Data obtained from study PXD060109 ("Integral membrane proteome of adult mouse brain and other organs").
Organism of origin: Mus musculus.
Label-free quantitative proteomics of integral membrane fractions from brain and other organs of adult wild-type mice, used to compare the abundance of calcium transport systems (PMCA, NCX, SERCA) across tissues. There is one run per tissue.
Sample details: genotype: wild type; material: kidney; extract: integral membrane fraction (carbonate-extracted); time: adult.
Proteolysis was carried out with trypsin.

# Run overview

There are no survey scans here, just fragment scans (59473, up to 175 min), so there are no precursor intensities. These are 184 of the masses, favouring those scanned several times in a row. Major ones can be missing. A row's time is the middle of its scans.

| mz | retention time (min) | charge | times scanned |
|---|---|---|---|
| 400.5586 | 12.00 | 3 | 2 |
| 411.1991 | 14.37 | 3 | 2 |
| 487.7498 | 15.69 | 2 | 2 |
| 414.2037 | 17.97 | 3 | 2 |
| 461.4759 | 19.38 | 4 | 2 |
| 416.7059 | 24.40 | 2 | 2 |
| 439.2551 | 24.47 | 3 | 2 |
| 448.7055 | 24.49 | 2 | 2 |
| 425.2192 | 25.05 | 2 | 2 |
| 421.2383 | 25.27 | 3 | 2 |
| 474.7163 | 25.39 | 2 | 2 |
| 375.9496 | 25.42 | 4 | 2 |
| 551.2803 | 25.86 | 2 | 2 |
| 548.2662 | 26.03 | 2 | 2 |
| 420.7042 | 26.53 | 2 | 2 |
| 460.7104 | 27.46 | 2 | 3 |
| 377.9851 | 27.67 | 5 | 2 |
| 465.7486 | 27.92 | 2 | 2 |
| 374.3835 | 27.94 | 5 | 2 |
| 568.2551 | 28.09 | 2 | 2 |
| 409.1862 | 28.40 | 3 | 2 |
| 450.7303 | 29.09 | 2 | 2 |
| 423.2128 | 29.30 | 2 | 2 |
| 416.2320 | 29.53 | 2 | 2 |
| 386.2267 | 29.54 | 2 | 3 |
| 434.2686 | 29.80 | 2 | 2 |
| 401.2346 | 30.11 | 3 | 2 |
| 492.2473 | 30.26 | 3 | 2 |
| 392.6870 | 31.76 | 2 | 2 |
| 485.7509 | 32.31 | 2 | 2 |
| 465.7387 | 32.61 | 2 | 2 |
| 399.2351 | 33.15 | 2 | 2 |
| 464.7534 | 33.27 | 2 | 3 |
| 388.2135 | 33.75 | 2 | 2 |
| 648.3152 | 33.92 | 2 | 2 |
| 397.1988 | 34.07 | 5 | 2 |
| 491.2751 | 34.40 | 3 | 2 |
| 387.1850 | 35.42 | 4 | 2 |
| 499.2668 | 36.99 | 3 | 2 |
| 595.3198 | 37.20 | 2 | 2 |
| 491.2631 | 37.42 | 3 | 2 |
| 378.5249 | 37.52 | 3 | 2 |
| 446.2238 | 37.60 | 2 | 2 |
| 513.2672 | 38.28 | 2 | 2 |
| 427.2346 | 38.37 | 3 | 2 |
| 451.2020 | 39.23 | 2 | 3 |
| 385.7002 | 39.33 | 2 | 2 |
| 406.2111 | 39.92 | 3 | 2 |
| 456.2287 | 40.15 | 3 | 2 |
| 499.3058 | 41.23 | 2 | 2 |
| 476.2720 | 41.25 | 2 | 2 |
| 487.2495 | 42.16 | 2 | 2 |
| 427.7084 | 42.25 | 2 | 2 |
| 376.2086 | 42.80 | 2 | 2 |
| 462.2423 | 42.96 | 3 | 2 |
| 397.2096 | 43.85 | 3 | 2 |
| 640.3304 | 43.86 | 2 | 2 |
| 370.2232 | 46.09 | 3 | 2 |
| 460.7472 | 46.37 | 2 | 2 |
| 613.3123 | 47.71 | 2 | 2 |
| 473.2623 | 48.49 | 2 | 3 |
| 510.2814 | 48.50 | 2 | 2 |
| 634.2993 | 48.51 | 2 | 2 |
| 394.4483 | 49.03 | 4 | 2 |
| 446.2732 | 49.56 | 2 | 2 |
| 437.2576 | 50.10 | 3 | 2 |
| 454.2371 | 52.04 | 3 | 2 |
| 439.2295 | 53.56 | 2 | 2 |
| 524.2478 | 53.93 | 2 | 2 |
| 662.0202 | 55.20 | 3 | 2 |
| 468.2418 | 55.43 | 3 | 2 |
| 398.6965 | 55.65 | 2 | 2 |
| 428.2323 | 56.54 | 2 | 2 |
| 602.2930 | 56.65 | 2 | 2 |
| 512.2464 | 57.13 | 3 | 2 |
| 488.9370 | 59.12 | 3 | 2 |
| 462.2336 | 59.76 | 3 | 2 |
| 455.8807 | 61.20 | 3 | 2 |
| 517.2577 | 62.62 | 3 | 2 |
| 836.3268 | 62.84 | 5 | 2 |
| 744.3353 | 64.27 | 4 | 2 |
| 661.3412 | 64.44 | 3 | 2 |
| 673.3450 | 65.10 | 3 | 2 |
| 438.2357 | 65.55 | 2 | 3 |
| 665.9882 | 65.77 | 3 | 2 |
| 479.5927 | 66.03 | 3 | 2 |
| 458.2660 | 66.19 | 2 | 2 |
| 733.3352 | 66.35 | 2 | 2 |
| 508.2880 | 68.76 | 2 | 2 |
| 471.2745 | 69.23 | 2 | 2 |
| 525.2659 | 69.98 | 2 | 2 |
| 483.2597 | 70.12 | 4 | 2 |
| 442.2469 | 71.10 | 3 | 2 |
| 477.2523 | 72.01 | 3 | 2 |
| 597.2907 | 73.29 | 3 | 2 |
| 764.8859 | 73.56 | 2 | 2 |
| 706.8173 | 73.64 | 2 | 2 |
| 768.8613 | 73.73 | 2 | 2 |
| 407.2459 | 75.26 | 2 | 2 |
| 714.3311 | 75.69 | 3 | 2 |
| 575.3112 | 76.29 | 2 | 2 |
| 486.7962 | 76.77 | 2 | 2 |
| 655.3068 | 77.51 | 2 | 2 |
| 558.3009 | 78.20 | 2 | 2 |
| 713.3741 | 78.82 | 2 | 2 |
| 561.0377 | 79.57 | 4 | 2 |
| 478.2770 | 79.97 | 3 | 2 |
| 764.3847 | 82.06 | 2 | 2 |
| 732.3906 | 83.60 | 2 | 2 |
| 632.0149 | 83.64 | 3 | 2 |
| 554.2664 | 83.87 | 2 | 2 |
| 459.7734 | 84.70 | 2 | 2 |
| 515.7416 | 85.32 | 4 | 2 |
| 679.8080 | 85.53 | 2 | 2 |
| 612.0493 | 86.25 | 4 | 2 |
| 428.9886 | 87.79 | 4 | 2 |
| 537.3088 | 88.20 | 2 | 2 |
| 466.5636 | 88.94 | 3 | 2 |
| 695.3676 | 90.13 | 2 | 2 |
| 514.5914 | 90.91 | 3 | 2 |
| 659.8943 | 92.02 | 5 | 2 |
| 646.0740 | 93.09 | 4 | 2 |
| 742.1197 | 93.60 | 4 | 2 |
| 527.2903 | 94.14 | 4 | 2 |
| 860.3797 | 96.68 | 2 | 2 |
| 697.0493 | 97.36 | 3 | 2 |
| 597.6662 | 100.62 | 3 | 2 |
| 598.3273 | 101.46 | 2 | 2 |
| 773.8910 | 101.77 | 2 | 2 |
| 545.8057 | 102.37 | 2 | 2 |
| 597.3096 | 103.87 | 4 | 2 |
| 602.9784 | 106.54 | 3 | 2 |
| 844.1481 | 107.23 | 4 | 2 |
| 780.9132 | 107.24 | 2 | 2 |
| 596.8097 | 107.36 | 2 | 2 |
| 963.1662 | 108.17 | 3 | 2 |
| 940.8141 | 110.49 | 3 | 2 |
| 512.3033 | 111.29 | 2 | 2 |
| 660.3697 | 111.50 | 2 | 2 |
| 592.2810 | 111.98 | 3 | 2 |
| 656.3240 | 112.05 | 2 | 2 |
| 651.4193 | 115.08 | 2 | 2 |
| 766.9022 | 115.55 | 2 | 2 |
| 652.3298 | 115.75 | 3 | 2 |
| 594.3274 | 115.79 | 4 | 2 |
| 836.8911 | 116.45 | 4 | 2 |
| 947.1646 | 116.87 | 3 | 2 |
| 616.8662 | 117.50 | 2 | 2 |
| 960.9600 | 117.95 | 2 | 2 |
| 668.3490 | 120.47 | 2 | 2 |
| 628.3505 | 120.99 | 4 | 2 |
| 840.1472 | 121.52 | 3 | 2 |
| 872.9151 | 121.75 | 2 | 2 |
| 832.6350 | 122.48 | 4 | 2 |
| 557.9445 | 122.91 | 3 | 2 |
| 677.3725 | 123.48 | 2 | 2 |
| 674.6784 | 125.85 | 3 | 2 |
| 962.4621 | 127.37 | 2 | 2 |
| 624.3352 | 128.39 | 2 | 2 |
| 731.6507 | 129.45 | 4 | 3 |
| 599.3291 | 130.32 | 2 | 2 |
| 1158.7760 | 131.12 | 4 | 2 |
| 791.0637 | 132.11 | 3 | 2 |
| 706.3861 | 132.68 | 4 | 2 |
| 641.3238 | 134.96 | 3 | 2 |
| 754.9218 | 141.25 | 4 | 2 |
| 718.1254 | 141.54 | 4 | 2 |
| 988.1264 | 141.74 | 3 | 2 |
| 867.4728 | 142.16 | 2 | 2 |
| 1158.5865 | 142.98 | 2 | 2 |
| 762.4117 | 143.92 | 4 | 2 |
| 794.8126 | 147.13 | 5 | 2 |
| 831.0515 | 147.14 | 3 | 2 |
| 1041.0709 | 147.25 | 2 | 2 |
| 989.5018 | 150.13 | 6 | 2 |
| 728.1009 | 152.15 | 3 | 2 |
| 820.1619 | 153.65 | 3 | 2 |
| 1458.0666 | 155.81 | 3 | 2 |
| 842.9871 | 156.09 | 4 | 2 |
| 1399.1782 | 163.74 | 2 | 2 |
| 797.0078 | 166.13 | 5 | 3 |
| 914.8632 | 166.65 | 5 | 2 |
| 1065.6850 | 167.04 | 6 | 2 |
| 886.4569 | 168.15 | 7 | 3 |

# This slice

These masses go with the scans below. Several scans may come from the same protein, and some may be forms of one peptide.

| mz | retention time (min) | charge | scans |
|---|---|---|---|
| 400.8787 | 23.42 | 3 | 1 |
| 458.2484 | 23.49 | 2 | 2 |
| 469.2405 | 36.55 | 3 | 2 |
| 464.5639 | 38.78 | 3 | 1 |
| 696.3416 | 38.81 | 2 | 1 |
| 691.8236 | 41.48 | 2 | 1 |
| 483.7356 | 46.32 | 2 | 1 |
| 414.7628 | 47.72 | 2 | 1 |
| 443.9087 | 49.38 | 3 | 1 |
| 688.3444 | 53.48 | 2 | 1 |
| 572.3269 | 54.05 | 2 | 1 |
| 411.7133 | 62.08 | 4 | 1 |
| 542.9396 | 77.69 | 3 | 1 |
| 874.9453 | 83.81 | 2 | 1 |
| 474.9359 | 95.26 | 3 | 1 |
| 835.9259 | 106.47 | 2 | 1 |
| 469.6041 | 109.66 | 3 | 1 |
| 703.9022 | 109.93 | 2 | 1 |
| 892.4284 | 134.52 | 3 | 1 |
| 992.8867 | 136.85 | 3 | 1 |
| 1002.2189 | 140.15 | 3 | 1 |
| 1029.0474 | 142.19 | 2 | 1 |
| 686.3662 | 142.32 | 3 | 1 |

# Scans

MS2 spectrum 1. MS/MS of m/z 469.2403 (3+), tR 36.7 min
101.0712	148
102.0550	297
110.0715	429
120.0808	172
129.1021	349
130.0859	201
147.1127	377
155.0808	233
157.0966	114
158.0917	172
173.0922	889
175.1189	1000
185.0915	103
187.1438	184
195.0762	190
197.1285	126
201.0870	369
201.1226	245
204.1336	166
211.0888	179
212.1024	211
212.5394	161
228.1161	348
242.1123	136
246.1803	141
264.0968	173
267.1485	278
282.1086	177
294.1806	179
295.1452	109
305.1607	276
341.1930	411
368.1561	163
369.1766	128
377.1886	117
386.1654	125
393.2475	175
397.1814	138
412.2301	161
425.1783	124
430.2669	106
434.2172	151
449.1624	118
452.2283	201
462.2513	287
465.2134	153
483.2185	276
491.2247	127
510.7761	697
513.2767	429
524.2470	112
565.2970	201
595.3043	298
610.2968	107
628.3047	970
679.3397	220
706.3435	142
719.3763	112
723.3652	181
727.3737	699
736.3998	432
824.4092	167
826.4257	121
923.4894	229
Peaks accounted for: 147.1127: y1 | 204.1336: y2 | 341.1930: y3 | 412.2301: y4 | 513.2767: y5 | 628.3047: y6 | 727.3737: y7 | 923.4894: y9 | 462.2513: y9 2+ | 510.7761: y10 2+ | 212.1024: b2 | 386.1654: b4 | 483.2185: b5 | 679.3397: b7 | 129.1021: y1-H2O | 130.0859: y1-NH3 | 610.2968: y6-H2O | 195.0762: b2-NH3 | 282.1086: b3-NH3 | 368.1561: b4-H2O | 465.2134: b5-H2O | 155.0808: internal TA-H2O | 157.0966: internal PS-CO | 173.0922: internal TA | 185.0915: internal PS | 197.1285: internal PV | 294.1806: internal PPV | 369.1766: internal PSSP | 393.2475: internal PPVV | 425.1783: internal DTAH | 565.2970: internal PSSPPV | 110.0715: imm H
Possible sequences:
1. NPSSPPVVDTAHGK (0.98)

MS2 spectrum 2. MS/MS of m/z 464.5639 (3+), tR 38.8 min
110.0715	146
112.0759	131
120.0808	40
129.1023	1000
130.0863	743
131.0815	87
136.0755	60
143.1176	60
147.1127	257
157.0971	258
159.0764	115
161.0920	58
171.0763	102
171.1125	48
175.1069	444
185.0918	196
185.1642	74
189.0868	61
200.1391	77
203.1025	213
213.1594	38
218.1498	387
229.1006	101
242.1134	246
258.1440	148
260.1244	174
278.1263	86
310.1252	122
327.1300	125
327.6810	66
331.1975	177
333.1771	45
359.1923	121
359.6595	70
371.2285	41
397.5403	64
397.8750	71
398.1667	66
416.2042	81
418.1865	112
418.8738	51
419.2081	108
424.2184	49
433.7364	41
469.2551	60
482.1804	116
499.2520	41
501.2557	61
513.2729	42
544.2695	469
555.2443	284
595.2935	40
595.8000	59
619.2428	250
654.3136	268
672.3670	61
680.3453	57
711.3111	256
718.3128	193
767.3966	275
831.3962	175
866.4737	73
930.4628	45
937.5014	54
Peaks accounted for: 482.1804: y3 | 619.2428: y4 | 310.1252: y4 2+ | 718.3128: y5 | 359.6595: y5 2+ | 831.3962: y6 | 416.2042: y6 2+ | 930.4628: y7 | 501.2557: y8 2+ | 595.2935: y10 2+ | 203.1025: b2 | 418.1865: y3-CH4SO | 555.2443: y4-CH4SO | 278.1263: y4-CH4SO 2+ | 654.3136: y5-CH4SO | 767.3966: y6-CH4SO | 937.5014: y8-CH4SO | 469.2551: y8-CH4SO 2+ | 185.0918: b2-H2O | 175.1069: a2 | 242.1134: internal TSA-H2O | 258.1440: internal SAV | 260.1244: internal TSA | 359.1923: internal TSAV | 371.2285: internal SAVI | 110.0715: imm H | 595.8000: y10 2+ isotope
Possible sequences:
1. TTTSAVIVHC(cam)M(ox)R (0.99)

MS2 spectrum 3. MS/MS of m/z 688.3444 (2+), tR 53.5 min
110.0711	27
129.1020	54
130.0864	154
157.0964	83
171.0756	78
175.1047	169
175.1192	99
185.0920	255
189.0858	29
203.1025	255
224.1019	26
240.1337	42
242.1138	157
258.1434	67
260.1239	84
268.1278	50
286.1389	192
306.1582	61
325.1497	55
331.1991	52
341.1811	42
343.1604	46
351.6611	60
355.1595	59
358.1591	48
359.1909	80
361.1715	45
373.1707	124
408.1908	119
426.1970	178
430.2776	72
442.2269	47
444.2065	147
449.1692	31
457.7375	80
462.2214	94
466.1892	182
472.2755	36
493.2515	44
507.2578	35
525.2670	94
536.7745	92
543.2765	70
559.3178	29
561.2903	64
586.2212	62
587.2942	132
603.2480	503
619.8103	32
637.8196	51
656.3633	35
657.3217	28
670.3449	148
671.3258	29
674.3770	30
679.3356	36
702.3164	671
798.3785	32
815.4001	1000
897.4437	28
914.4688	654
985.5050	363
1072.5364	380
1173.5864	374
Against scan 2, this peptide measures about 16.00 Da lighter. The peaks in common include scan 2's b2. Shifted by that mass: that scan's y3 to 466.1892, y4 to 603.2480, y5 to 702.3164, y6 to 815.4001, y7 to 914.4688.
Peaks accounted for: 175.1192: y1 | 306.1582: y2 | 466.1892: y3 | 603.2480: y4 | 702.3164: y5 | 815.4001: y6 | 914.4688: y7 | 457.7375: y7 2+ | 985.5050: y8 | 493.2515: y8 2+ | 1072.5364: y9 | 536.7745: y9 2+ | 1173.5864: y10 | 587.2942: y10 2+ | 637.8196: y11 2+ | 203.1025: b2 | 462.2214: b5 | 561.2903: b6 | 674.3770: b7 | 586.2212: y4-NH3 | 798.3785: y6-NH3 | 897.4437: y7-NH3 | 185.0920: b2-H2O | 286.1389: b3-H2O | 373.1707: b4-H2O | 444.2065: b5-H2O | 543.2765: b6-H2O | 656.3633: b7-H2O | 175.1047: a2 | 679.3356: prec-H2O 2+ | 171.0756: internal TS-H2O | 189.0858: internal TS | 240.1337: internal SAV-H2O | 242.1138: internal TSA-H2O | 258.1434: internal SAV | 260.1239: internal TSA | 359.1909: internal TSAV | 361.1715: internal TTSA | 110.0711: imm H
Possible sequences:
1. TTTSAVIVHC(cam)MR (0.99)

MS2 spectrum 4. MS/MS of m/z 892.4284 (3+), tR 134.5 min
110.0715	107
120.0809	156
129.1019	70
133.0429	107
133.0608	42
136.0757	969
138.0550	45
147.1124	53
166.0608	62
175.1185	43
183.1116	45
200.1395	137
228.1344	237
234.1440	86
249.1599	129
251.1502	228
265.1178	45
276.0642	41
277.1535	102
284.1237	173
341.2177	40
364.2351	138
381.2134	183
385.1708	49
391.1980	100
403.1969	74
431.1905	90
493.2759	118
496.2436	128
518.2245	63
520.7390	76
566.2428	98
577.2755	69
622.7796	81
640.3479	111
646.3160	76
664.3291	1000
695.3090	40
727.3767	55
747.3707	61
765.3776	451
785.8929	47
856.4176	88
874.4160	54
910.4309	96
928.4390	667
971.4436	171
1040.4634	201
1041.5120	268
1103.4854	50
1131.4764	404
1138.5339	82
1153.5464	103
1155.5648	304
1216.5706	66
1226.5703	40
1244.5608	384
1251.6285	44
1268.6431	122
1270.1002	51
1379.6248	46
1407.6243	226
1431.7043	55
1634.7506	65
Peaks accounted for: 147.1124: y1 | 234.1440: y2 | 381.2134: y3 | 496.2436: y4 | 664.3291: y6 | 765.3776: y7 | 928.4390: y8 | 1155.5648: y10 | 1268.6431: y11 | 1431.7043: y12 | 910.4309: y15 2+ | 251.1502: b2 | 364.2351: b3 | 493.2759: b4 | 640.3479: b5 | 727.3767: b6 | 856.4176: b7 | 971.4436: b8 | 1131.4764: b9 | 566.2428: b9 2+ | 1244.5608: b10 | 622.7796: b10 2+ | 1407.6243: b11 | 1634.7506: b13 | 874.4160: b14 2+ | 129.1019: y1-H2O | 646.3160: y6-H2O | 747.3707: y7-H2O | 1138.5339: y10-NH3 | 1251.6285: y11-NH3 | 695.3090: b11-H2O 2+ | 1103.4854: a9 | 1216.5706: a10 | 1379.6248: a11 | 200.1395: internal LN-CO | 228.1344: internal LN | 249.1599: internal LY-CO | 265.1178: internal YT | 276.0642: internal DC(cam) | 277.1535: internal LY | 284.1237: internal PAD | 341.2177: internal LNI | 385.1708: internal TPAD | 391.1980: internal YLN | 431.1905: internal PADF | 518.2245: internal PADFS | 110.0715: imm H | 120.0809: imm F | 133.0429: imm C(cam) | 136.0757: imm Y
Possible sequences:
1. IHLEFSEDC(cam)LYLNIYTPADFSK (0.99)

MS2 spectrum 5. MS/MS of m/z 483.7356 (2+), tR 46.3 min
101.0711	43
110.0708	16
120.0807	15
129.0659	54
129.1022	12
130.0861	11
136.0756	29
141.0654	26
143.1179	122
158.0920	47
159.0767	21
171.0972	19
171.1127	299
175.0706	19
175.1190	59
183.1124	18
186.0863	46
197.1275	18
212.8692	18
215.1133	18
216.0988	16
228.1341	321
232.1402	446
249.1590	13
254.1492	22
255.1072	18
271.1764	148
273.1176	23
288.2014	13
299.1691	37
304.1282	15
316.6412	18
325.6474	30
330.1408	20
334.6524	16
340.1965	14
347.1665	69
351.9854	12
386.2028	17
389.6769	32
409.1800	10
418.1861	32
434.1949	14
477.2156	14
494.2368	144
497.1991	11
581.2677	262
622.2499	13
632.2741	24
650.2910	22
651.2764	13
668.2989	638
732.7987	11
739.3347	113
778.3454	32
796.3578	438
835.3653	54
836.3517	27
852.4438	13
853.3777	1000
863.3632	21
Peaks accounted for: 175.1190: y1 | 232.1402: y2 | 347.1665: y3 | 494.2368: y4 | 581.2677: y5 | 668.2989: y6 | 334.6524: y6 2+ | 739.3347: y7 | 796.3578: y8 | 853.3777: y9 | 171.1127: b2 | 228.1341: b3 | 299.1691: b4 | 386.2028: b5 | 158.0920: y1-NH3 | 215.1133: y2-NH3 | 330.1408: y3-NH3 | 650.2910: y6-H2O | 651.2764: y6-NH3 | 325.6474: y6-H2O 2+ | 778.3454: y8-H2O | 389.6769: y8-H2O 2+ | 835.3653: y9-H2O | 836.3517: y9-NH3 | 418.1861: y9-H2O 2+ | 143.1179: a2 | 271.1764: a4 | 101.0711: internal GA-CO | 129.0659: internal GA | 141.0654: internal AS-H2O | 159.0767: internal AS | 175.0706: internal SS | 186.0863: internal GGA | 216.0988: internal GAS | 273.1176: internal GGAS | 120.0807: imm F
Possible sequences:
1. LGGASSFDGR (0.99)

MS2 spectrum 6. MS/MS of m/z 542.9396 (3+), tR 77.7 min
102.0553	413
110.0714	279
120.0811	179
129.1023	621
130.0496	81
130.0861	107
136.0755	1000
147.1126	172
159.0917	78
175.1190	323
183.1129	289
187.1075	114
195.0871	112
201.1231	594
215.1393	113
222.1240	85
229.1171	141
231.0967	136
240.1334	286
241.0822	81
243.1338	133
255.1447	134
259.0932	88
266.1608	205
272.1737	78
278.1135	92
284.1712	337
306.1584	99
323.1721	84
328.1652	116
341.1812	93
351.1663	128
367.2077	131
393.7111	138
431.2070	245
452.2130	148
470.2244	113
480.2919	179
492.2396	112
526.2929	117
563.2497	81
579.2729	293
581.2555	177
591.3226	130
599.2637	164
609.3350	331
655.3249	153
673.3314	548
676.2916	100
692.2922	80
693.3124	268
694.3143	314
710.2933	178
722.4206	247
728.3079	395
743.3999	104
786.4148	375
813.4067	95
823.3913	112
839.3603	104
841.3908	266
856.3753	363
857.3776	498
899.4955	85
Peaks accounted for: 147.1126: y1 | 284.1712: y2 | 431.2070: y3 | 673.3314: y5 | 786.4148: y6 | 393.7111: y6 2+ | 899.4955: y7 | 240.1334: b2 | 341.1812: b3 | 470.2244: b4 | 599.2637: b5 | 728.3079: b6 | 841.3908: b7 | 129.1023: y1-H2O | 130.0861: y1-NH3 | 266.1608: y2-H2O | 367.2077: y3-CH4SO | 480.2919: y4-CH4SO | 609.3350: y5-CH4SO | 655.3249: y5-H2O | 328.1652: y5-H2O 2+ | 722.4206: y6-CH4SO | 222.1240: b2-H2O | 323.1721: b3-H2O | 452.2130: b4-H2O | 581.2555: b5-H2O | 710.2933: b6-H2O | 102.0553: imm E | 110.0714: imm H
Possible sequences:
1. (pyro)-QKTEEELLEIM(ox)HK (0.99)
Likely also present: EVYNSWMR, 2+, precursor 542.75. Ions: 175.1190: y1 | 229.1171: b2 | 306.1584: y2 | 492.2396: y3 | 579.2729: y4 | 693.3124: y5 | 856.3753: y6

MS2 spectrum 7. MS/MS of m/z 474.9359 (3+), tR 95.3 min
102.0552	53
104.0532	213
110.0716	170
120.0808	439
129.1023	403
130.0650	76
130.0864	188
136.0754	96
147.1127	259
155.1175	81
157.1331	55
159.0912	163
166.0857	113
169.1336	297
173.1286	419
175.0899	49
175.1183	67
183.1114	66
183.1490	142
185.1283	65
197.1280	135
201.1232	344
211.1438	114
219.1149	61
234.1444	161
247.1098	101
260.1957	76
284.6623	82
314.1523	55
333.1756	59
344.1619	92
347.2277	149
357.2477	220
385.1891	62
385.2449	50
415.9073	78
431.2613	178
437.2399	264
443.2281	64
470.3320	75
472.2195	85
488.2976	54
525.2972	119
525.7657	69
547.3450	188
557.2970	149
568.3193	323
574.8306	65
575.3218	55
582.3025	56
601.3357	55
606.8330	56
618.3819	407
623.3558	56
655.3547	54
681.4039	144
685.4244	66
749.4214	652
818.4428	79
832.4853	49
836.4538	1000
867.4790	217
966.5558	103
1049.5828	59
Peaks accounted for: 147.1127: y1 | 260.1957: y2 | 431.2613: y5 | 568.3193: y6 | 284.6623: y6 2+ | 681.4039: y7 | 867.4790: y8 | 966.5558: y9 | 557.2970: y10 2+ | 606.8330: y11 2+ | 655.3547: y12 2+ | 437.2399: y12 3+ | 211.1438: b2 | 582.3025: b11 2+ | 129.1023: y1-H2O | 130.0864: y1-NH3 | 1049.5828: y10-CH4SO | 525.2972: y10-CH4SO 2+ | 574.8306: y11-CH4SO 2+ | 623.3558: y12-CH4SO 2+ | 183.1490: a2 | 344.1619: internal PVM(ox) | 443.2281: internal PVM(ox)V | 104.0532: imm M | 110.0716: imm H | 159.0912: imm W
Possible sequences:
1. LPVM(ox)VWIHGGGLK (0.99)
Likely also present: ISMASLLSK, 2+, precursor 475.27. Ions: 201.1232: b2 | 234.1444: y2 | 347.2277: y3 | 547.3450: y5 | 618.3819: y6 | 749.4214: y7 | 836.4538: y8

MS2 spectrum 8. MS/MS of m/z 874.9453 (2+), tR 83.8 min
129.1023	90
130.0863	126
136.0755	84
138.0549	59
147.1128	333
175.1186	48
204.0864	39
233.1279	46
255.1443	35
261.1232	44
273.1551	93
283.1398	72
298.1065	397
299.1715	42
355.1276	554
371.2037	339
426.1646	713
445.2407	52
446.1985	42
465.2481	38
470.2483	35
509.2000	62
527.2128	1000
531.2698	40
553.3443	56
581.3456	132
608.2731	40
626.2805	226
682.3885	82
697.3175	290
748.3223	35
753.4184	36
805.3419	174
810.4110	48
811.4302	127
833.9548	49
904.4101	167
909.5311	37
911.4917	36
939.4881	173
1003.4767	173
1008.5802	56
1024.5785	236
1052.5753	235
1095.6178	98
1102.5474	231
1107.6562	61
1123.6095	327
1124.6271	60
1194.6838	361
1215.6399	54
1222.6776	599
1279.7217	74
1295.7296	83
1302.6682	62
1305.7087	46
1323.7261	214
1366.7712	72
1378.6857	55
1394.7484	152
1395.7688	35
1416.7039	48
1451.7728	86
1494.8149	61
Peaks accounted for: 147.1128: y1 | 298.1065: y2 | 355.1276: y3 | 426.1646: y4 | 527.2128: y5 | 626.2805: y6 | 697.3175: y7 | 1378.6857: y13 | 371.2037: b3 | 581.3456: b5 | 682.3885: b6 | 811.4302: b7 | 939.4881: b8 | 470.2483: b8 2+ | 1052.5753: b9 | 1123.6095: b10 | 1222.6776: b11 | 1323.7261: b12 | 1451.7728: b14 | 129.1023: y1-H2O | 130.0863: y1-NH3 | 509.2000: y5-H2O | 608.2731: y6-H2O | 1305.7087: b12-H2O | 553.3443: a5 | 911.4917: a8 | 1024.5785: a9 | 1095.6178: a10 | 1194.6838: a11 | 1295.7296: a12
Possible sequences:
1. DVRPITEQIAVTAGC(triox)K (0.90)

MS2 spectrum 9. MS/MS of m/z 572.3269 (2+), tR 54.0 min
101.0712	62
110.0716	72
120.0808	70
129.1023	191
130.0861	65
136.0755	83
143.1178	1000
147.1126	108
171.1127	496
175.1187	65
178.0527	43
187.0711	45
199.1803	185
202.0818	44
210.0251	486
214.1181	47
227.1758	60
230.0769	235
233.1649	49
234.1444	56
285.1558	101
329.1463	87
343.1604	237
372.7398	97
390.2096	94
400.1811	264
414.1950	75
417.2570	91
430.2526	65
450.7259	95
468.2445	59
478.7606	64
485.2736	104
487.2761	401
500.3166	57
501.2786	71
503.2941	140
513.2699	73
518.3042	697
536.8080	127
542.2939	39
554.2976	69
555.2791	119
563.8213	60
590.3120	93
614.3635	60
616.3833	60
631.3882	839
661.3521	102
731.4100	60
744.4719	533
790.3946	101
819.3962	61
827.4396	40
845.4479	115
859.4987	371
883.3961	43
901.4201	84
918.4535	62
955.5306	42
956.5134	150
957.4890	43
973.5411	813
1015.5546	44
Peaks accounted for: 147.1126: y1 | 417.2570: y3 | 518.3042: y4 | 631.3882: y5 | 744.4719: y6 | 372.7398: y6 2+ | 859.4987: y7 | 430.2526: y7 2+ | 973.5411: y8 | 487.2761: y8 2+ | 536.8080: y9 2+ | 171.1127: b2 | 285.1558: b3 | 400.1811: b4 | 513.2699: b5 | 129.1023: y1-H2O | 130.0861: y1-NH3 | 501.2786: y4-NH3 | 614.3635: y5-NH3 | 955.5306: y8-H2O | 956.5134: y8-NH3 | 478.7606: y8-NH3 2+ | 143.1178: a2 | 485.2736: a5 | 199.1803: internal LI-CO | 202.0818: internal ND-CO | 214.1181: internal VN | 227.1758: internal LI | 230.0769: internal ND | 329.1463: internal VND | 343.1604: internal NDL
Possible sequences:
1. AVNDLITNRK (0.99)

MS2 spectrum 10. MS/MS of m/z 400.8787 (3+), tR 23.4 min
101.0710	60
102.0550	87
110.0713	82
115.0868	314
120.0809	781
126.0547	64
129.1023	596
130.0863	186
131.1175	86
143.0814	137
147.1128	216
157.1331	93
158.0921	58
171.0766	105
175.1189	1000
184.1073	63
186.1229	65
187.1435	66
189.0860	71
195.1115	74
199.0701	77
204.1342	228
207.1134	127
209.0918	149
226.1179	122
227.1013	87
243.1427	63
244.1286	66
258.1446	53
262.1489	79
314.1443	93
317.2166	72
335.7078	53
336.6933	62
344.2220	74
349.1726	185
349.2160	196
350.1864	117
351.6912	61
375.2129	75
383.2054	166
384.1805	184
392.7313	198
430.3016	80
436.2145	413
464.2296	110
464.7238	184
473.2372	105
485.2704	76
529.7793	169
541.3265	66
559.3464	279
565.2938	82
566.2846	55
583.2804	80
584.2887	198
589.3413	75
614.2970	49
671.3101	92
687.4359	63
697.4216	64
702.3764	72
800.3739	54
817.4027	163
Peaks accounted for: no ion series assigned
Possible sequences: no confident match

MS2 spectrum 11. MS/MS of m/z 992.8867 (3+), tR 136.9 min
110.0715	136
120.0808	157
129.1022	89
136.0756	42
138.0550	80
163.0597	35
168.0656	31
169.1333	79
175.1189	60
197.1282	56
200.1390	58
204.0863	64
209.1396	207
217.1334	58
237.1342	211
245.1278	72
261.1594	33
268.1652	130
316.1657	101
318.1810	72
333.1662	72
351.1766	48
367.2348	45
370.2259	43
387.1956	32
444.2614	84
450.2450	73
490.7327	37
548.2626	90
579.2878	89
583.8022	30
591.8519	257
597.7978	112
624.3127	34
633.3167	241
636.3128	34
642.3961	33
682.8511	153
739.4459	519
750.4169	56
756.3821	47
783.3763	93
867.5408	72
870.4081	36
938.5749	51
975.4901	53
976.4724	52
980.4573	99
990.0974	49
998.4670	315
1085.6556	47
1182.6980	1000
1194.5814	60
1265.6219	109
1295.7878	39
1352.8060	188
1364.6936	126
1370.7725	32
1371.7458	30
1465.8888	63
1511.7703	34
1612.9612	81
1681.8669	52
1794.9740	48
Peaks accounted for: 175.1189: y1 | 642.3961: y6 | 739.4459: y7 | 370.2259: y7 2+ | 867.5408: y8 | 938.5749: y9 | 1085.6556: y10 | 1182.6980: y11 | 591.8519: y11 2+ | 1295.7878: y12 | 1352.8060: y13 | 1465.8888: y14 | 1612.9612: y15 | 990.0974: y19 2+ | 1370.7725: y26 2+ | 237.1342: b2 | 351.1766: b3 | 450.2450: b4 | 579.2878: b5 | 636.3128: b6 | 783.3763: b7 | 870.4081: b8 | 998.4670: b9 | 548.2626: b10 2+ | 1194.5814: b11 | 597.7978: b11 2+ | 1265.6219: b12 | 633.3167: b12 2+ | 1364.6936: b13 | 682.8511: b13 2+ | 1511.7703: b14 | 756.3821: b14 2+ | 1681.8669: b16 | 333.1662: b3-H2O | 980.4573: b9-H2O | 490.7327: b9-H2O 2+ | 624.3127: b12-H2O 2+ | 209.1396: a2 | 169.1333: internal PV-CO | 197.1282: internal PV | 200.1390: internal AK | 217.1334: internal PF-CO | 245.1278: internal PF | 261.1594: internal FL | 268.1652: internal PVA | 316.1657: internal PFA | 318.1810: internal AVF | 367.2348: internal PVAV | 444.2614: internal PFAK | 110.0715: imm H | 120.0808: imm F
Possible sequences:
1. HVNVEGFSQPVAVFLGIPFAKPPLGSLR (0.99)

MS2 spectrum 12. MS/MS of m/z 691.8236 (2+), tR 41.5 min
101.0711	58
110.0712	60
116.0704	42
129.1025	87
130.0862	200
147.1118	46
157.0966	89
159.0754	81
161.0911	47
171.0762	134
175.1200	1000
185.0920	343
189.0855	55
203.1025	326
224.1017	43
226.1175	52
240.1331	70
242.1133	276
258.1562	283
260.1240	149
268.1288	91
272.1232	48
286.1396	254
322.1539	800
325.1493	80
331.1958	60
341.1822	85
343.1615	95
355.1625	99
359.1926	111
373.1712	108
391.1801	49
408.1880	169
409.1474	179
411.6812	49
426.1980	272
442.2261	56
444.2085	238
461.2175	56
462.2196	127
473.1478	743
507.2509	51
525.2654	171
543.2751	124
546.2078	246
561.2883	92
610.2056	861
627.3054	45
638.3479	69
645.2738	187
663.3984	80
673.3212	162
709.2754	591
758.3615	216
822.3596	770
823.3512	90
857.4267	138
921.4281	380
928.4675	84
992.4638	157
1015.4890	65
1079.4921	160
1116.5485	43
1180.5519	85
Against scan 2, this peptide measures about 9.04 Da lighter. Shared peaks include that scan's b2. Shifted by that mass, divided by the ion's charge: that scan's y3 to 473.1478, y4 to 610.2056, y5 to 709.2754, y6 to 822.3596, y6 2+ to 411.6812.
Peaks accounted for: 175.1200: y1 | 322.1539: y2 | 473.1478: y3 | 610.2056: y4 | 709.2754: y5 | 822.3596: y6 | 411.6812: y6 2+ | 921.4281: y7 | 461.2175: y7 2+ | 992.4638: y8 | 1079.4921: y9 | 1180.5519: y10 | 203.1025: b2 | 391.1801: b4 | 462.2196: b5 | 561.2883: b6 | 258.1562: y2-CH4SO | 409.1474: y3-CH4SO | 546.2078: y4-CH4SO | 645.2738: y5-CH4SO | 758.3615: y6-CH4SO | 857.4267: y7-CH4SO | 928.4675: y8-CH4SO | 1116.5485: y10-CH4SO | 185.0920: b2-H2O | 286.1396: b3-H2O | 373.1712: b4-H2O | 444.2085: b5-H2O | 543.2751: b6-H2O | 159.0754: internal SA | 161.0911: internal TS-CO | 171.0762: internal TS-H2O | 189.0855: internal TS | 242.1133: internal TSA-H2O | 260.1240: internal TSA | 359.1926: internal TSAV | 110.0712: imm H
Possible sequences:
1. TTTSAVIVHC(triox)M(ox)R (0.90)

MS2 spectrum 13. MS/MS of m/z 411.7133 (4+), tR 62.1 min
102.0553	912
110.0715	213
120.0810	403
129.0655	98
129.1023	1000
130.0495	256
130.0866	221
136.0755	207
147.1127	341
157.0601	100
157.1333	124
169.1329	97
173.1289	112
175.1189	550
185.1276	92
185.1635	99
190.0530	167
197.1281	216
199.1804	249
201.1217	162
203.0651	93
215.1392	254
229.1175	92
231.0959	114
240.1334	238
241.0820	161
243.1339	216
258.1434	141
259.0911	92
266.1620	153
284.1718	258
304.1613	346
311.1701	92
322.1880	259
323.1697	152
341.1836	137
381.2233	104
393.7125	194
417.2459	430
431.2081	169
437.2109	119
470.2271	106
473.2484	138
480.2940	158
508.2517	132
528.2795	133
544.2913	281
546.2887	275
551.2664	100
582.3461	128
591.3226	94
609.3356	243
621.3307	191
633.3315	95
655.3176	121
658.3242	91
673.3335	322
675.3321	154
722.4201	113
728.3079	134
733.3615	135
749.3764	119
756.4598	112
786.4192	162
Against scan 6, the neutral mass is about 17.03 Da heavier. The peaks in common include scan 6's y1, y2, y3, y5, y6 and y6 2+.
Peaks accounted for: 147.1127: y1 | 284.1718: y2 | 431.2081: y3 | 544.2913: y4 | 673.3335: y5 | 786.4192: y6 | 393.7125: y6 2+ | 129.1023: y1-H2O | 130.0866: y1-NH3 | 266.1620: y2-H2O | 480.2940: y4-CH4SO | 609.3356: y5-CH4SO | 655.3176: y5-H2O | 722.4201: y6-CH4SO | 240.1334: b2-NH3 | 120.0810: b2-H2O 2+ | 341.1836: b3-NH3 | 470.2271: b4-NH3 | 728.3079: b6-NH3 | 102.0553: imm E | 110.0715: imm H
Possible sequences:
1. QKTEEELLEIM(ox)HK (0.99)

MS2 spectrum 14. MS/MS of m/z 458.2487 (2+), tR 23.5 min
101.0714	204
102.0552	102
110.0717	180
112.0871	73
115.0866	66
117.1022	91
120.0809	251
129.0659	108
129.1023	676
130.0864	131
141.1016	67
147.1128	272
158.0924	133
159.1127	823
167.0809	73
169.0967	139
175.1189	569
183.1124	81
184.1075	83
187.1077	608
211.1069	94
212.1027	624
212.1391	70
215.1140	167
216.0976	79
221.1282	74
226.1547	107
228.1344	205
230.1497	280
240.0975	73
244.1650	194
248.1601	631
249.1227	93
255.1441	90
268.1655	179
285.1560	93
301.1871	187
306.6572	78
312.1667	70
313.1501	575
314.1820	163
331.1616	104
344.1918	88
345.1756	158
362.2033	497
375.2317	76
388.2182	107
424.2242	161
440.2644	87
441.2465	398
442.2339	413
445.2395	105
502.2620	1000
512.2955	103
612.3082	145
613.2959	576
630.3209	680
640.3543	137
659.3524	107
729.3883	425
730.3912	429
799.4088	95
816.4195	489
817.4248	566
Peaks accounted for: 147.1128: y1 | 244.1650: y2 | 301.1871: y3 | 388.2182: y4 | 445.2395: y5 | 502.2620: y6 | 630.3209: y7 | 729.3883: y8 | 816.4195: y9 | 187.1077: b2 | 129.1023: y1-H2O | 130.0864: y1-NH3 | 226.1547: y2-H2O | 612.3082: y7-H2O | 613.2959: y7-NH3 | 306.6572: y7-H2O 2+ | 169.0967: b2-H2O | 268.1655: b3-H2O | 159.1127: a2 | 285.1560: internal VQG | 101.0714: imm Q
Possible sequences:
1. VSVQGGSGPK (0.99)

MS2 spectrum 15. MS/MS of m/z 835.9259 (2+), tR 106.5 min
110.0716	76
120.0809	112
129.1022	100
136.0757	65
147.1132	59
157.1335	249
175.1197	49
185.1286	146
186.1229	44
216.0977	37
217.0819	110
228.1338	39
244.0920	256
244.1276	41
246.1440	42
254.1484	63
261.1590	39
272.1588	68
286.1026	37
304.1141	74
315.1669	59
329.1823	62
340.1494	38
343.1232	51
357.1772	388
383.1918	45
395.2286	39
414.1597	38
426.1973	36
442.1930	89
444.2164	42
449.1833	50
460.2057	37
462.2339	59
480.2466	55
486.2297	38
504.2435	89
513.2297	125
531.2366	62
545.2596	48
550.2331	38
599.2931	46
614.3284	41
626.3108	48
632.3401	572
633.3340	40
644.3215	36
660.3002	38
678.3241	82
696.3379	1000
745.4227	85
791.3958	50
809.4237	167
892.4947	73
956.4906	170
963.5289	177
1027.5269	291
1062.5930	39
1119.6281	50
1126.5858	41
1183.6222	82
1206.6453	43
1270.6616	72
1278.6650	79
Peaks accounted for: 147.1132: y1 | 395.2286: y3 | 599.2931: y5 | 696.3379: y6 | 809.4237: y7 | 956.4906: y8 | 1027.5269: y9 | 1126.5858: y10 | 1183.6222: y11 | 1270.6616: y12 | 185.1286: b2 | 272.1588: b3 | 545.2596: b6 | 644.3215: b7 | 129.1022: y1-H2O | 632.3401: y6-CH4SO | 678.3241: y6-H2O | 745.4227: y7-CH4SO | 892.4947: y8-CH4SO | 963.5289: y9-CH4SO | 1062.5930: y10-CH4SO | 1206.6453: y12-CH4SO | 791.3958: y15-H2O 2+ | 254.1484: b3-H2O | 383.1918: b4-H2O | 626.3108: b7-H2O | 157.1335: a2 | 217.0819: internal SE | 228.1338: internal GVA | 244.1276: internal SGV | 261.1590: internal FI | 286.1026: internal SES-H2O | 304.1141: internal SES | 315.1669: internal SGVA | 449.1833: internal PGM(ox)F | 550.2331: internal PGM(ox)FT | 120.0809: imm F
Possible sequences:
1. AISESGVAFIPGM(ox)FTK (0.99)

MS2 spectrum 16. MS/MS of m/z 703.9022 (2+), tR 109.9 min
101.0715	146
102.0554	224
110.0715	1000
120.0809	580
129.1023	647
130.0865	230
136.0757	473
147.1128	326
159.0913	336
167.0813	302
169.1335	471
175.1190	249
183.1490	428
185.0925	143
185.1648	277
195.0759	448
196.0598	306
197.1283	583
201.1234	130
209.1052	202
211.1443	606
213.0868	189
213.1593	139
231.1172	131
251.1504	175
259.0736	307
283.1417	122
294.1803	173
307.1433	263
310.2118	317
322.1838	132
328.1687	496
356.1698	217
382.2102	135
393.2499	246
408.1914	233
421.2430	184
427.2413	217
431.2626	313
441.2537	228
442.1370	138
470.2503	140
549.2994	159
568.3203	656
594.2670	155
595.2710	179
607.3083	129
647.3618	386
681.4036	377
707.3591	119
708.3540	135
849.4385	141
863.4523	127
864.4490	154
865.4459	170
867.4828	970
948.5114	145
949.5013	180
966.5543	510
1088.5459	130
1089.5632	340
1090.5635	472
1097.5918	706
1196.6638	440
Relative to scan 7, the neutral mass is about 16.00 Da lighter. Shared peaks include that scan's b2, y1, y5, y6, y7, y8 and y9. Shifted by that mass, divided by the ion's charge: that scan's y10 2+ to 549.2994, y12 2+ to 647.3618.
Peaks accounted for: 147.1128: y1 | 431.2626: y5 | 568.3203: y6 | 681.4036: y7 | 867.4828: y8 | 966.5543: y9 | 1097.5918: y10 | 549.2994: y10 2+ | 1196.6638: y11 | 647.3618: y12 2+ | 211.1443: b2 | 310.2118: b3 | 441.2537: b4 | 129.1023: y1-H2O | 130.0865: y1-NH3 | 183.1490: a2 | 169.1335: internal PV-CO | 197.1283: internal PV | 231.1172: internal VM | 251.1504: internal IH | 328.1687: internal PVM | 110.0715: imm H | 159.0913: imm W
Possible sequences:
1. LPVMVWIHGGGLK (0.99)

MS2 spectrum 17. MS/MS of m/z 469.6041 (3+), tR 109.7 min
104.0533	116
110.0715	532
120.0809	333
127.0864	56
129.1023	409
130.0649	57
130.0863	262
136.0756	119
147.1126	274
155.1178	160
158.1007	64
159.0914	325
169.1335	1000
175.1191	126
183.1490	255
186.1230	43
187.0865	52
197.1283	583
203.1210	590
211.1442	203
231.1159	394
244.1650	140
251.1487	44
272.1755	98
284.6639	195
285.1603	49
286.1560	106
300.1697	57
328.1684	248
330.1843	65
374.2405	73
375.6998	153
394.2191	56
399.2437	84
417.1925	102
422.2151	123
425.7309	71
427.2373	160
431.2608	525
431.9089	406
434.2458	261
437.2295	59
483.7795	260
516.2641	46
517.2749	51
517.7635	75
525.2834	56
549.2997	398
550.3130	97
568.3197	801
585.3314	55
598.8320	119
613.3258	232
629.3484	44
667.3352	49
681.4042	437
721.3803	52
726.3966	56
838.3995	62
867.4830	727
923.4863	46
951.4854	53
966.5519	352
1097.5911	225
The same neutral mass as scan 16, at another charge and at about the same time. Shared peaks include that scan's y1, y5, y6, y7, y8, y9, y10 and y10 2+.
Peaks accounted for: 147.1126: y1 | 374.2405: y4 | 431.2608: y5 | 568.3197: y6 | 284.6639: y6 2+ | 681.4042: y7 | 867.4830: y8 | 434.2458: y8 2+ | 966.5519: y9 | 483.7795: y9 2+ | 1097.5911: y10 | 549.2997: y10 2+ | 598.8320: y11 2+ | 431.9089: y12 3+ | 211.1442: b2 | 726.3966: b6 | 129.1023: y1-H2O | 130.0863: y1-NH3 | 425.7309: y8-NH3 2+ | 183.1490: a2 | 169.1335: internal PV-CO | 197.1283: internal PV | 203.1210: internal VM-CO | 231.1159: internal VM | 251.1487: internal IH | 272.1755: internal WI-CO | 286.1560: internal VW | 300.1697: internal WI | 328.1684: internal PVM | 330.1843: internal VMV | 417.1925: internal MVW | 427.2373: internal PVMV | 437.2295: internal WIH | 516.2641: internal VMVW | 104.0533: imm M | 110.0715: imm H | 159.0914: imm W
Possible sequences:
1. LPVMVWIHGGGLK (0.99)

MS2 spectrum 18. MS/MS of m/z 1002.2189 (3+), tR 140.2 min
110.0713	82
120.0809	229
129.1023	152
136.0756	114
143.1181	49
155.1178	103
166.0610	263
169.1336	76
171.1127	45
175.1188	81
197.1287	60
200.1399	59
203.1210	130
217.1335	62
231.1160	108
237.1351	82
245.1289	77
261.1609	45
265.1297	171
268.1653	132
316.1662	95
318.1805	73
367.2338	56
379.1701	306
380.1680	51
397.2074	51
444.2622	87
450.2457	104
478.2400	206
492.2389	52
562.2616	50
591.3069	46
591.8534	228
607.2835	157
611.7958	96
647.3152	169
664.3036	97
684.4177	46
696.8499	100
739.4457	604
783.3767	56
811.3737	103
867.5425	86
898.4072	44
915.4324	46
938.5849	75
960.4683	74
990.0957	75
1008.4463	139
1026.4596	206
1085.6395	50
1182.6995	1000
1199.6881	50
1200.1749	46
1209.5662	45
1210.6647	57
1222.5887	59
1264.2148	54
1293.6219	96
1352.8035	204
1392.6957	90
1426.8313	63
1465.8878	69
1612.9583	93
Against scan 11, this peptide measures about 28.00 Da heavier. Shared peaks include scan 11's y9, y10, y11, y11 2+, y13, y14, y15 and y19 2+. Moved by the same mass: that scan's b2 to 265.1297, b3 to 379.1701, b4 to 478.2400, b5 to 607.2835, b6 to 664.3036.
Peaks accounted for: 175.1188: y1 | 739.4457: y7 | 867.5425: y8 | 938.5849: y9 | 1085.6395: y10 | 1182.6995: y11 | 591.8534: y11 2+ | 1352.8035: y13 | 1465.8878: y14 | 1612.9583: y15 | 990.0957: y19 2+ | 1199.6881: y23 2+ | 1264.2148: y24 2+ | 166.0610: b1 | 265.1297: b2 | 379.1701: b3 | 478.2400: b4 | 607.2835: b5 | 664.3036: b6 | 811.3737: b7 | 898.4072: b8 | 1026.4596: b9 | 562.2616: b10 2+ | 1222.5887: b11 | 611.7958: b11 2+ | 1293.6219: b12 | 647.3152: b12 2+ | 1392.6957: b13 | 696.8499: b13 2+ | 1008.4463: b9-H2O | 237.1351: a2 | 450.2457: a4 | 783.3767: a7 | 143.1181: internal VA-CO | 169.1336: internal PV-CO | 171.1127: internal VA | 197.1287: internal PV | 200.1399: internal AK | 217.1335: internal PF-CO | 245.1289: internal PF | 261.1609: internal FL | 268.1653: internal PVA | 316.1662: internal PFA | 318.1805: internal AVF | 367.2338: internal PVAV | 444.2622: internal PFAK | 110.0713: imm H | 120.0809: imm F
Possible sequences:
1. (fo)-HVNVEGFSQPVAVFLGIPFAKPPLGSLR (0.80)

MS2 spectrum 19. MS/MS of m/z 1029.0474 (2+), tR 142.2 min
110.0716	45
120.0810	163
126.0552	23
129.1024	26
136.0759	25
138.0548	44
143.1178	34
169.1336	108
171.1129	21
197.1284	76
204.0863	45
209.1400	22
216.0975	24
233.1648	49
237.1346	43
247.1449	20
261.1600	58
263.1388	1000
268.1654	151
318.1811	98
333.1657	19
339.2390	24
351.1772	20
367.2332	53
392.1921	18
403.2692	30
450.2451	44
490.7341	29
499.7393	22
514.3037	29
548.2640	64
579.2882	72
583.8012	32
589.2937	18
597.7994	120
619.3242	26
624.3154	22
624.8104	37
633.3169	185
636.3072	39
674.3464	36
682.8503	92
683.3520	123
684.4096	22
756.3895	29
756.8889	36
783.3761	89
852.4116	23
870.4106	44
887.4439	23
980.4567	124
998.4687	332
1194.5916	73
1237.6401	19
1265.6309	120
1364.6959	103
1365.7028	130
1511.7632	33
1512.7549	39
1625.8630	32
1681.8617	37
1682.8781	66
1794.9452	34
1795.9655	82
Compared with scan 11, the neutral mass is about 919.56 Da lighter. The peaks in common include that scan's b11 2+, b12, b12 2+, b13, b13 2+, b14, b14 2+ and b16. Shifted by that mass: scan 11's y11 to 263.1388 (y2 here).
Peaks accounted for: 263.1388: y2 | 237.1346: b2 | 351.1772: b3 | 450.2451: b4 | 579.2882: b5 | 636.3072: b6 | 783.3761: b7 | 870.4106: b8 | 998.4687: b9 | 499.7393: b9 2+ | 548.2640: b10 2+ | 1194.5916: b11 | 597.7994: b11 2+ | 1265.6309: b12 | 633.3169: b12 2+ | 1364.6959: b13 | 682.8503: b13 2+ | 1511.7632: b14 | 756.3895: b14 2+ | 1681.8617: b16 | 1794.9452: b17 | 333.1657: b3-H2O | 980.4567: b9-H2O | 490.7341: b9-H2O 2+ | 624.3154: b12-H2O 2+ | 209.1400: a2 | 143.1178: internal VA-CO | 169.1336: internal PV-CO | 171.1129: internal VA | 197.1284: internal PV | 216.0975: internal SQ | 233.1648: internal FL-CO | 247.1449: internal VF | 261.1600: internal FL | 268.1654: internal PVA | 318.1811: internal AVF | 367.2332: internal PVAV | 514.3037: internal PVAVF | 110.0716: imm H | 120.0810: imm F | 683.3520: b13 2+ isotope | 756.8889: b14 2+ isotope | 1365.7028: b13 isotope | 1512.7549: b14 isotope | 1682.8781: b16 isotope
Possible sequences:
1. HVNVEGFSQPVAVFLGIPF (0.99)

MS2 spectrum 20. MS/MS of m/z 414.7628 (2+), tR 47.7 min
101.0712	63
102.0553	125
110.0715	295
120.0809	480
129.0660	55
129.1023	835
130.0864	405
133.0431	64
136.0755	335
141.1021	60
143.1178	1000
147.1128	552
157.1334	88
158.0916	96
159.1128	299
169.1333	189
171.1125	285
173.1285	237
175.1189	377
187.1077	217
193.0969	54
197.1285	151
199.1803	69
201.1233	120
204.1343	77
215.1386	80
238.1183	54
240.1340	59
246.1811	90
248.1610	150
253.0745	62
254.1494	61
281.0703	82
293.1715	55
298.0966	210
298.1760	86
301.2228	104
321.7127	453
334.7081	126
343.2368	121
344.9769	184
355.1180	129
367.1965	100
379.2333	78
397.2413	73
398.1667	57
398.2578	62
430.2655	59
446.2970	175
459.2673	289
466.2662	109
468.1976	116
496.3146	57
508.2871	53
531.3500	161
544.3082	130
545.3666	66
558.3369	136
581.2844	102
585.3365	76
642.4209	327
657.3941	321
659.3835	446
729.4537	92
Peaks accounted for: 147.1128: y1 | 246.1811: y2 | 446.2970: y4 | 545.3666: y5 | 642.4209: y6 | 321.7127: y6 2+ | 729.4537: y7 | 187.1077: b2 | 129.1023: y1-H2O | 130.0864: y1-NH3 | 215.1386: y4-NH3 2+ | 466.2662: b5-H2O | 159.1128: a2 | 298.1760: internal PVT | 397.2413: internal PVTV | 496.3146: internal PVTVV
Possible sequences:
1. VSPVTVVK (0.99)

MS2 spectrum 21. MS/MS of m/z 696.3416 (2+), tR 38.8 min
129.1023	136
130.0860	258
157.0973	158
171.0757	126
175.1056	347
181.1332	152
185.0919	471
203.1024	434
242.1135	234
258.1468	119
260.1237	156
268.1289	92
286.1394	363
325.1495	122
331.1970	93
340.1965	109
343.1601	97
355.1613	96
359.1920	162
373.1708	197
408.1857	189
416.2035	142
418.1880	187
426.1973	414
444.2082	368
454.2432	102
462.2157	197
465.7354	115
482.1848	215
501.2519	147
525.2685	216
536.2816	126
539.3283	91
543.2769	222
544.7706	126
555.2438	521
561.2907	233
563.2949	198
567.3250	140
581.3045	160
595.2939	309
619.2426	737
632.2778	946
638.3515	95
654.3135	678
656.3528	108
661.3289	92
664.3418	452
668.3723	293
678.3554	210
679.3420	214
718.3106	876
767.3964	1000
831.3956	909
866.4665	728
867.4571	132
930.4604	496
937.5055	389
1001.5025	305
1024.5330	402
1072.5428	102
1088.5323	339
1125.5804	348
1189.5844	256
Same neutral mass as scan 2, in a different charge state and at about the same time. Recurring here: that scan's y3, y4, y5, y6, y6 2+, y7, y8 2+ and y10 2+.
Peaks accounted for: 482.1848: y3 | 619.2426: y4 | 718.3106: y5 | 831.3956: y6 | 416.2035: y6 2+ | 930.4604: y7 | 465.7354: y7 2+ | 1001.5025: y8 | 501.2519: y8 2+ | 1088.5323: y9 | 544.7706: y9 2+ | 1189.5844: y10 | 595.2939: y10 2+ | 203.1024: b2 | 462.2157: b5 | 561.2907: b6 | 418.1880: y3-CH4SO | 555.2438: y4-CH4SO | 654.3135: y5-CH4SO | 767.3964: y6-CH4SO | 866.4665: y7-CH4SO | 937.5055: y8-CH4SO | 1024.5330: y9-CH4SO | 1125.5804: y10-CH4SO | 563.2949: y10-CH4SO 2+ | 185.0919: b2-H2O | 286.1394: b3-H2O | 373.1708: b4-H2O | 444.2082: b5-H2O | 543.2769: b6-H2O | 175.1056: a2 | 664.3418: prec-CH4SO 2+ | 242.1135: internal TSA-H2O | 258.1468: internal SAV | 260.1237: internal TSA | 359.1920: internal TSAV
Possible sequences:
1. TTTSAVIVHC(cam)M(ox)R (0.99)

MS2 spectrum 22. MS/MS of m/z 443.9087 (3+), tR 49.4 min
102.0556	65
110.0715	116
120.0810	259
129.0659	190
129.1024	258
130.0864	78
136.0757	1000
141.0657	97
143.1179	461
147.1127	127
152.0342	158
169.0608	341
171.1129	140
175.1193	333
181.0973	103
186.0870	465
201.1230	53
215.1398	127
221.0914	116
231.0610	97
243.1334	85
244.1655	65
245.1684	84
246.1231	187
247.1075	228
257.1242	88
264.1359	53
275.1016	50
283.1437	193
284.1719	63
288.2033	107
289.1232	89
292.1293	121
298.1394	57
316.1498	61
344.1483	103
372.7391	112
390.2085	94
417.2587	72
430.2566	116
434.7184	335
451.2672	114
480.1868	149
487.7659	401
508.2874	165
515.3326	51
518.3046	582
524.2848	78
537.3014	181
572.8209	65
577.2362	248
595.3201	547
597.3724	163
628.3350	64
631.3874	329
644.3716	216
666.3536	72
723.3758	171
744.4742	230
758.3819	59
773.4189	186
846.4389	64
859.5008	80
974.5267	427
Compared with scan 9, this peptide measures about 186.07 Da heavier. Recurring here: that scan's y1, y3, y4, y5, y6, y6 2+, y7 and y7 2+.
Peaks accounted for: 147.1127: y1 | 417.2587: y3 | 518.3046: y4 | 631.3874: y5 | 744.4742: y6 | 372.7391: y6 2+ | 859.5008: y7 | 430.2566: y7 2+ | 974.5267: y8 | 487.7659: y8 2+ | 537.3014: y9 2+ | 572.8209: y10 2+ | 186.0870: b2 | 257.1242: b3 | 129.1024: y1-H2O | 130.0864: y1-NH3 | 628.3350: y11-NH3 2+ | 169.0608: b2-NH3 | 344.1483: internal N(deam)DL
Possible sequences:
1. GQAVN(deam)DLITNRK (0.99)

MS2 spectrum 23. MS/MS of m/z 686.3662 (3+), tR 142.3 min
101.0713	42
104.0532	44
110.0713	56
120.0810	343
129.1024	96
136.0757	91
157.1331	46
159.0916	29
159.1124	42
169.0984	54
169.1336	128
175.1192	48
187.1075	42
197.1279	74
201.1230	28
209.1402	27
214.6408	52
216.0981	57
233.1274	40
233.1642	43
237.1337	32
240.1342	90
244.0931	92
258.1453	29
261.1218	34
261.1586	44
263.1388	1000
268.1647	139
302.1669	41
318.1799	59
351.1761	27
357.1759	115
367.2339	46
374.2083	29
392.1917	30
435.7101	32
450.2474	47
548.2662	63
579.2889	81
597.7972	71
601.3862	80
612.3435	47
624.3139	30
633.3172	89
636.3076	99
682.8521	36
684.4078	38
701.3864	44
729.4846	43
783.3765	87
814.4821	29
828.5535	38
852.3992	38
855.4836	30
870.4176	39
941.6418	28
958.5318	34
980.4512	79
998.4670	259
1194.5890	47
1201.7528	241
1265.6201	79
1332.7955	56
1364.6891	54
The same neutral mass as scan 19, in a different charge state and at about the same time. Recurring here: scan 19's b10 2+, b11, b11 2+, b12, b12 2+, b13, b13 2+ and y2.
Peaks accounted for: 263.1388: y2 | 237.1337: b2 | 351.1761: b3 | 450.2474: b4 | 579.2889: b5 | 636.3076: b6 | 783.3765: b7 | 392.1917: b7 2+ | 870.4176: b8 | 435.7101: b8 2+ | 998.4670: b9 | 548.2662: b10 2+ | 1194.5890: b11 | 597.7972: b11 2+ | 1265.6201: b12 | 633.3172: b12 2+ | 1364.6891: b13 | 682.8521: b13 2+ | 852.3992: b8-H2O | 980.4512: b9-H2O | 624.3139: b12-H2O 2+ | 209.1402: a2 | 169.1336: internal PV-CO | 197.1279: internal PV | 216.0981: internal SQ | 233.1642: internal FL-CO | 261.1586: internal FL | 268.1647: internal PVA | 318.1799: internal AVF | 367.2339: internal PVAV | 101.0713: imm Q | 110.0713: imm H | 120.0810: imm F
Possible sequences:
1. HVNVEGFSQPVAVFLGIPF (0.99)

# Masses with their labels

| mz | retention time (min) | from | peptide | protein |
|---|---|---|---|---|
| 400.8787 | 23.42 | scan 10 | no label | - |
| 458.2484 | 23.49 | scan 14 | VSVQGGSGPK | Dgat1 |
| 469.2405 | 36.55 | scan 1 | NPSSPPVVDTAHGK | Ces1f |
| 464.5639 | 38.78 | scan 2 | TTTSAVIVHC(cam)M(ox)R | Ces1f |
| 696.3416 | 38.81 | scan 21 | TTTSAVIVHC(cam)M(ox)R | Ces1f |
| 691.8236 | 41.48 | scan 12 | TTTSAVIVHC(triox)M(ox)R | Ces1f |
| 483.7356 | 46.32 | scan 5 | LGGASSFDGR | Ces1f |
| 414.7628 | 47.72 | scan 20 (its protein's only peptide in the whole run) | VSPVTVVK | Tmem86a (rests on one peptide) |
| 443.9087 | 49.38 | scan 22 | GQAVN(deam)DLITNRK | Ces1f |
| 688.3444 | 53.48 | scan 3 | TTTSAVIVHC(cam)MR | Ces1f |
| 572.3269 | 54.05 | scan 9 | AVNDLITNRK | Ces1f |
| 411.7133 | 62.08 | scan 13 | QKTEEELLEIM(ox)HK | Ces1f |
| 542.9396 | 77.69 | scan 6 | (pyro)-QKTEEELLEIM(ox)HK | Ces1f |
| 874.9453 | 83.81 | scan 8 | DVRPITEQIAVTAGC(triox)K | Ces1f |
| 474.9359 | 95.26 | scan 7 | LPVM(ox)VWIHGGGLK | Ces1f |
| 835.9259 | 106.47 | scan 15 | AISESGVAFIPGM(ox)FTK | Ces1f |
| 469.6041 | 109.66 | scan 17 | LPVMVWIHGGGLK | Ces1f |
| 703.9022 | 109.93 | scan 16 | LPVMVWIHGGGLK | Ces1f |
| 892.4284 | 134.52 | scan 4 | IHLEFSEDC(cam)LYLNIYTPADFSK | Ces1f |
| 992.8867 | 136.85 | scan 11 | HVNVEGFSQPVAVFLGIPFAKPPLGSLR | Ces1f |
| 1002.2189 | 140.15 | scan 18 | (fo)-HVNVEGFSQPVAVFLGIPFAKPPLGSLR (uncertain) | Ces1f, if the peptide is right |
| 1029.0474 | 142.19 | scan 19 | HVNVEGFSQPVAVFLGIPF | Ces1f |
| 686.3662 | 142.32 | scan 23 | HVNVEGFSQPVAVFLGIPF | Ces1f |

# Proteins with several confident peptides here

- Scans 1, 2, 3, 4, 5, 6, 7, 8, 9, 11, 12, 13, 15, 16, 17, 19, 21, 22 and 23: 12 peptides of Carboxylesterase 1F (Ces1f, Q91WU0). These scans cover residues 19-32, 37-64, 94-105, 108-129, 133-155 and 243-299 of its 561 residues. Scan 18 may belong here too.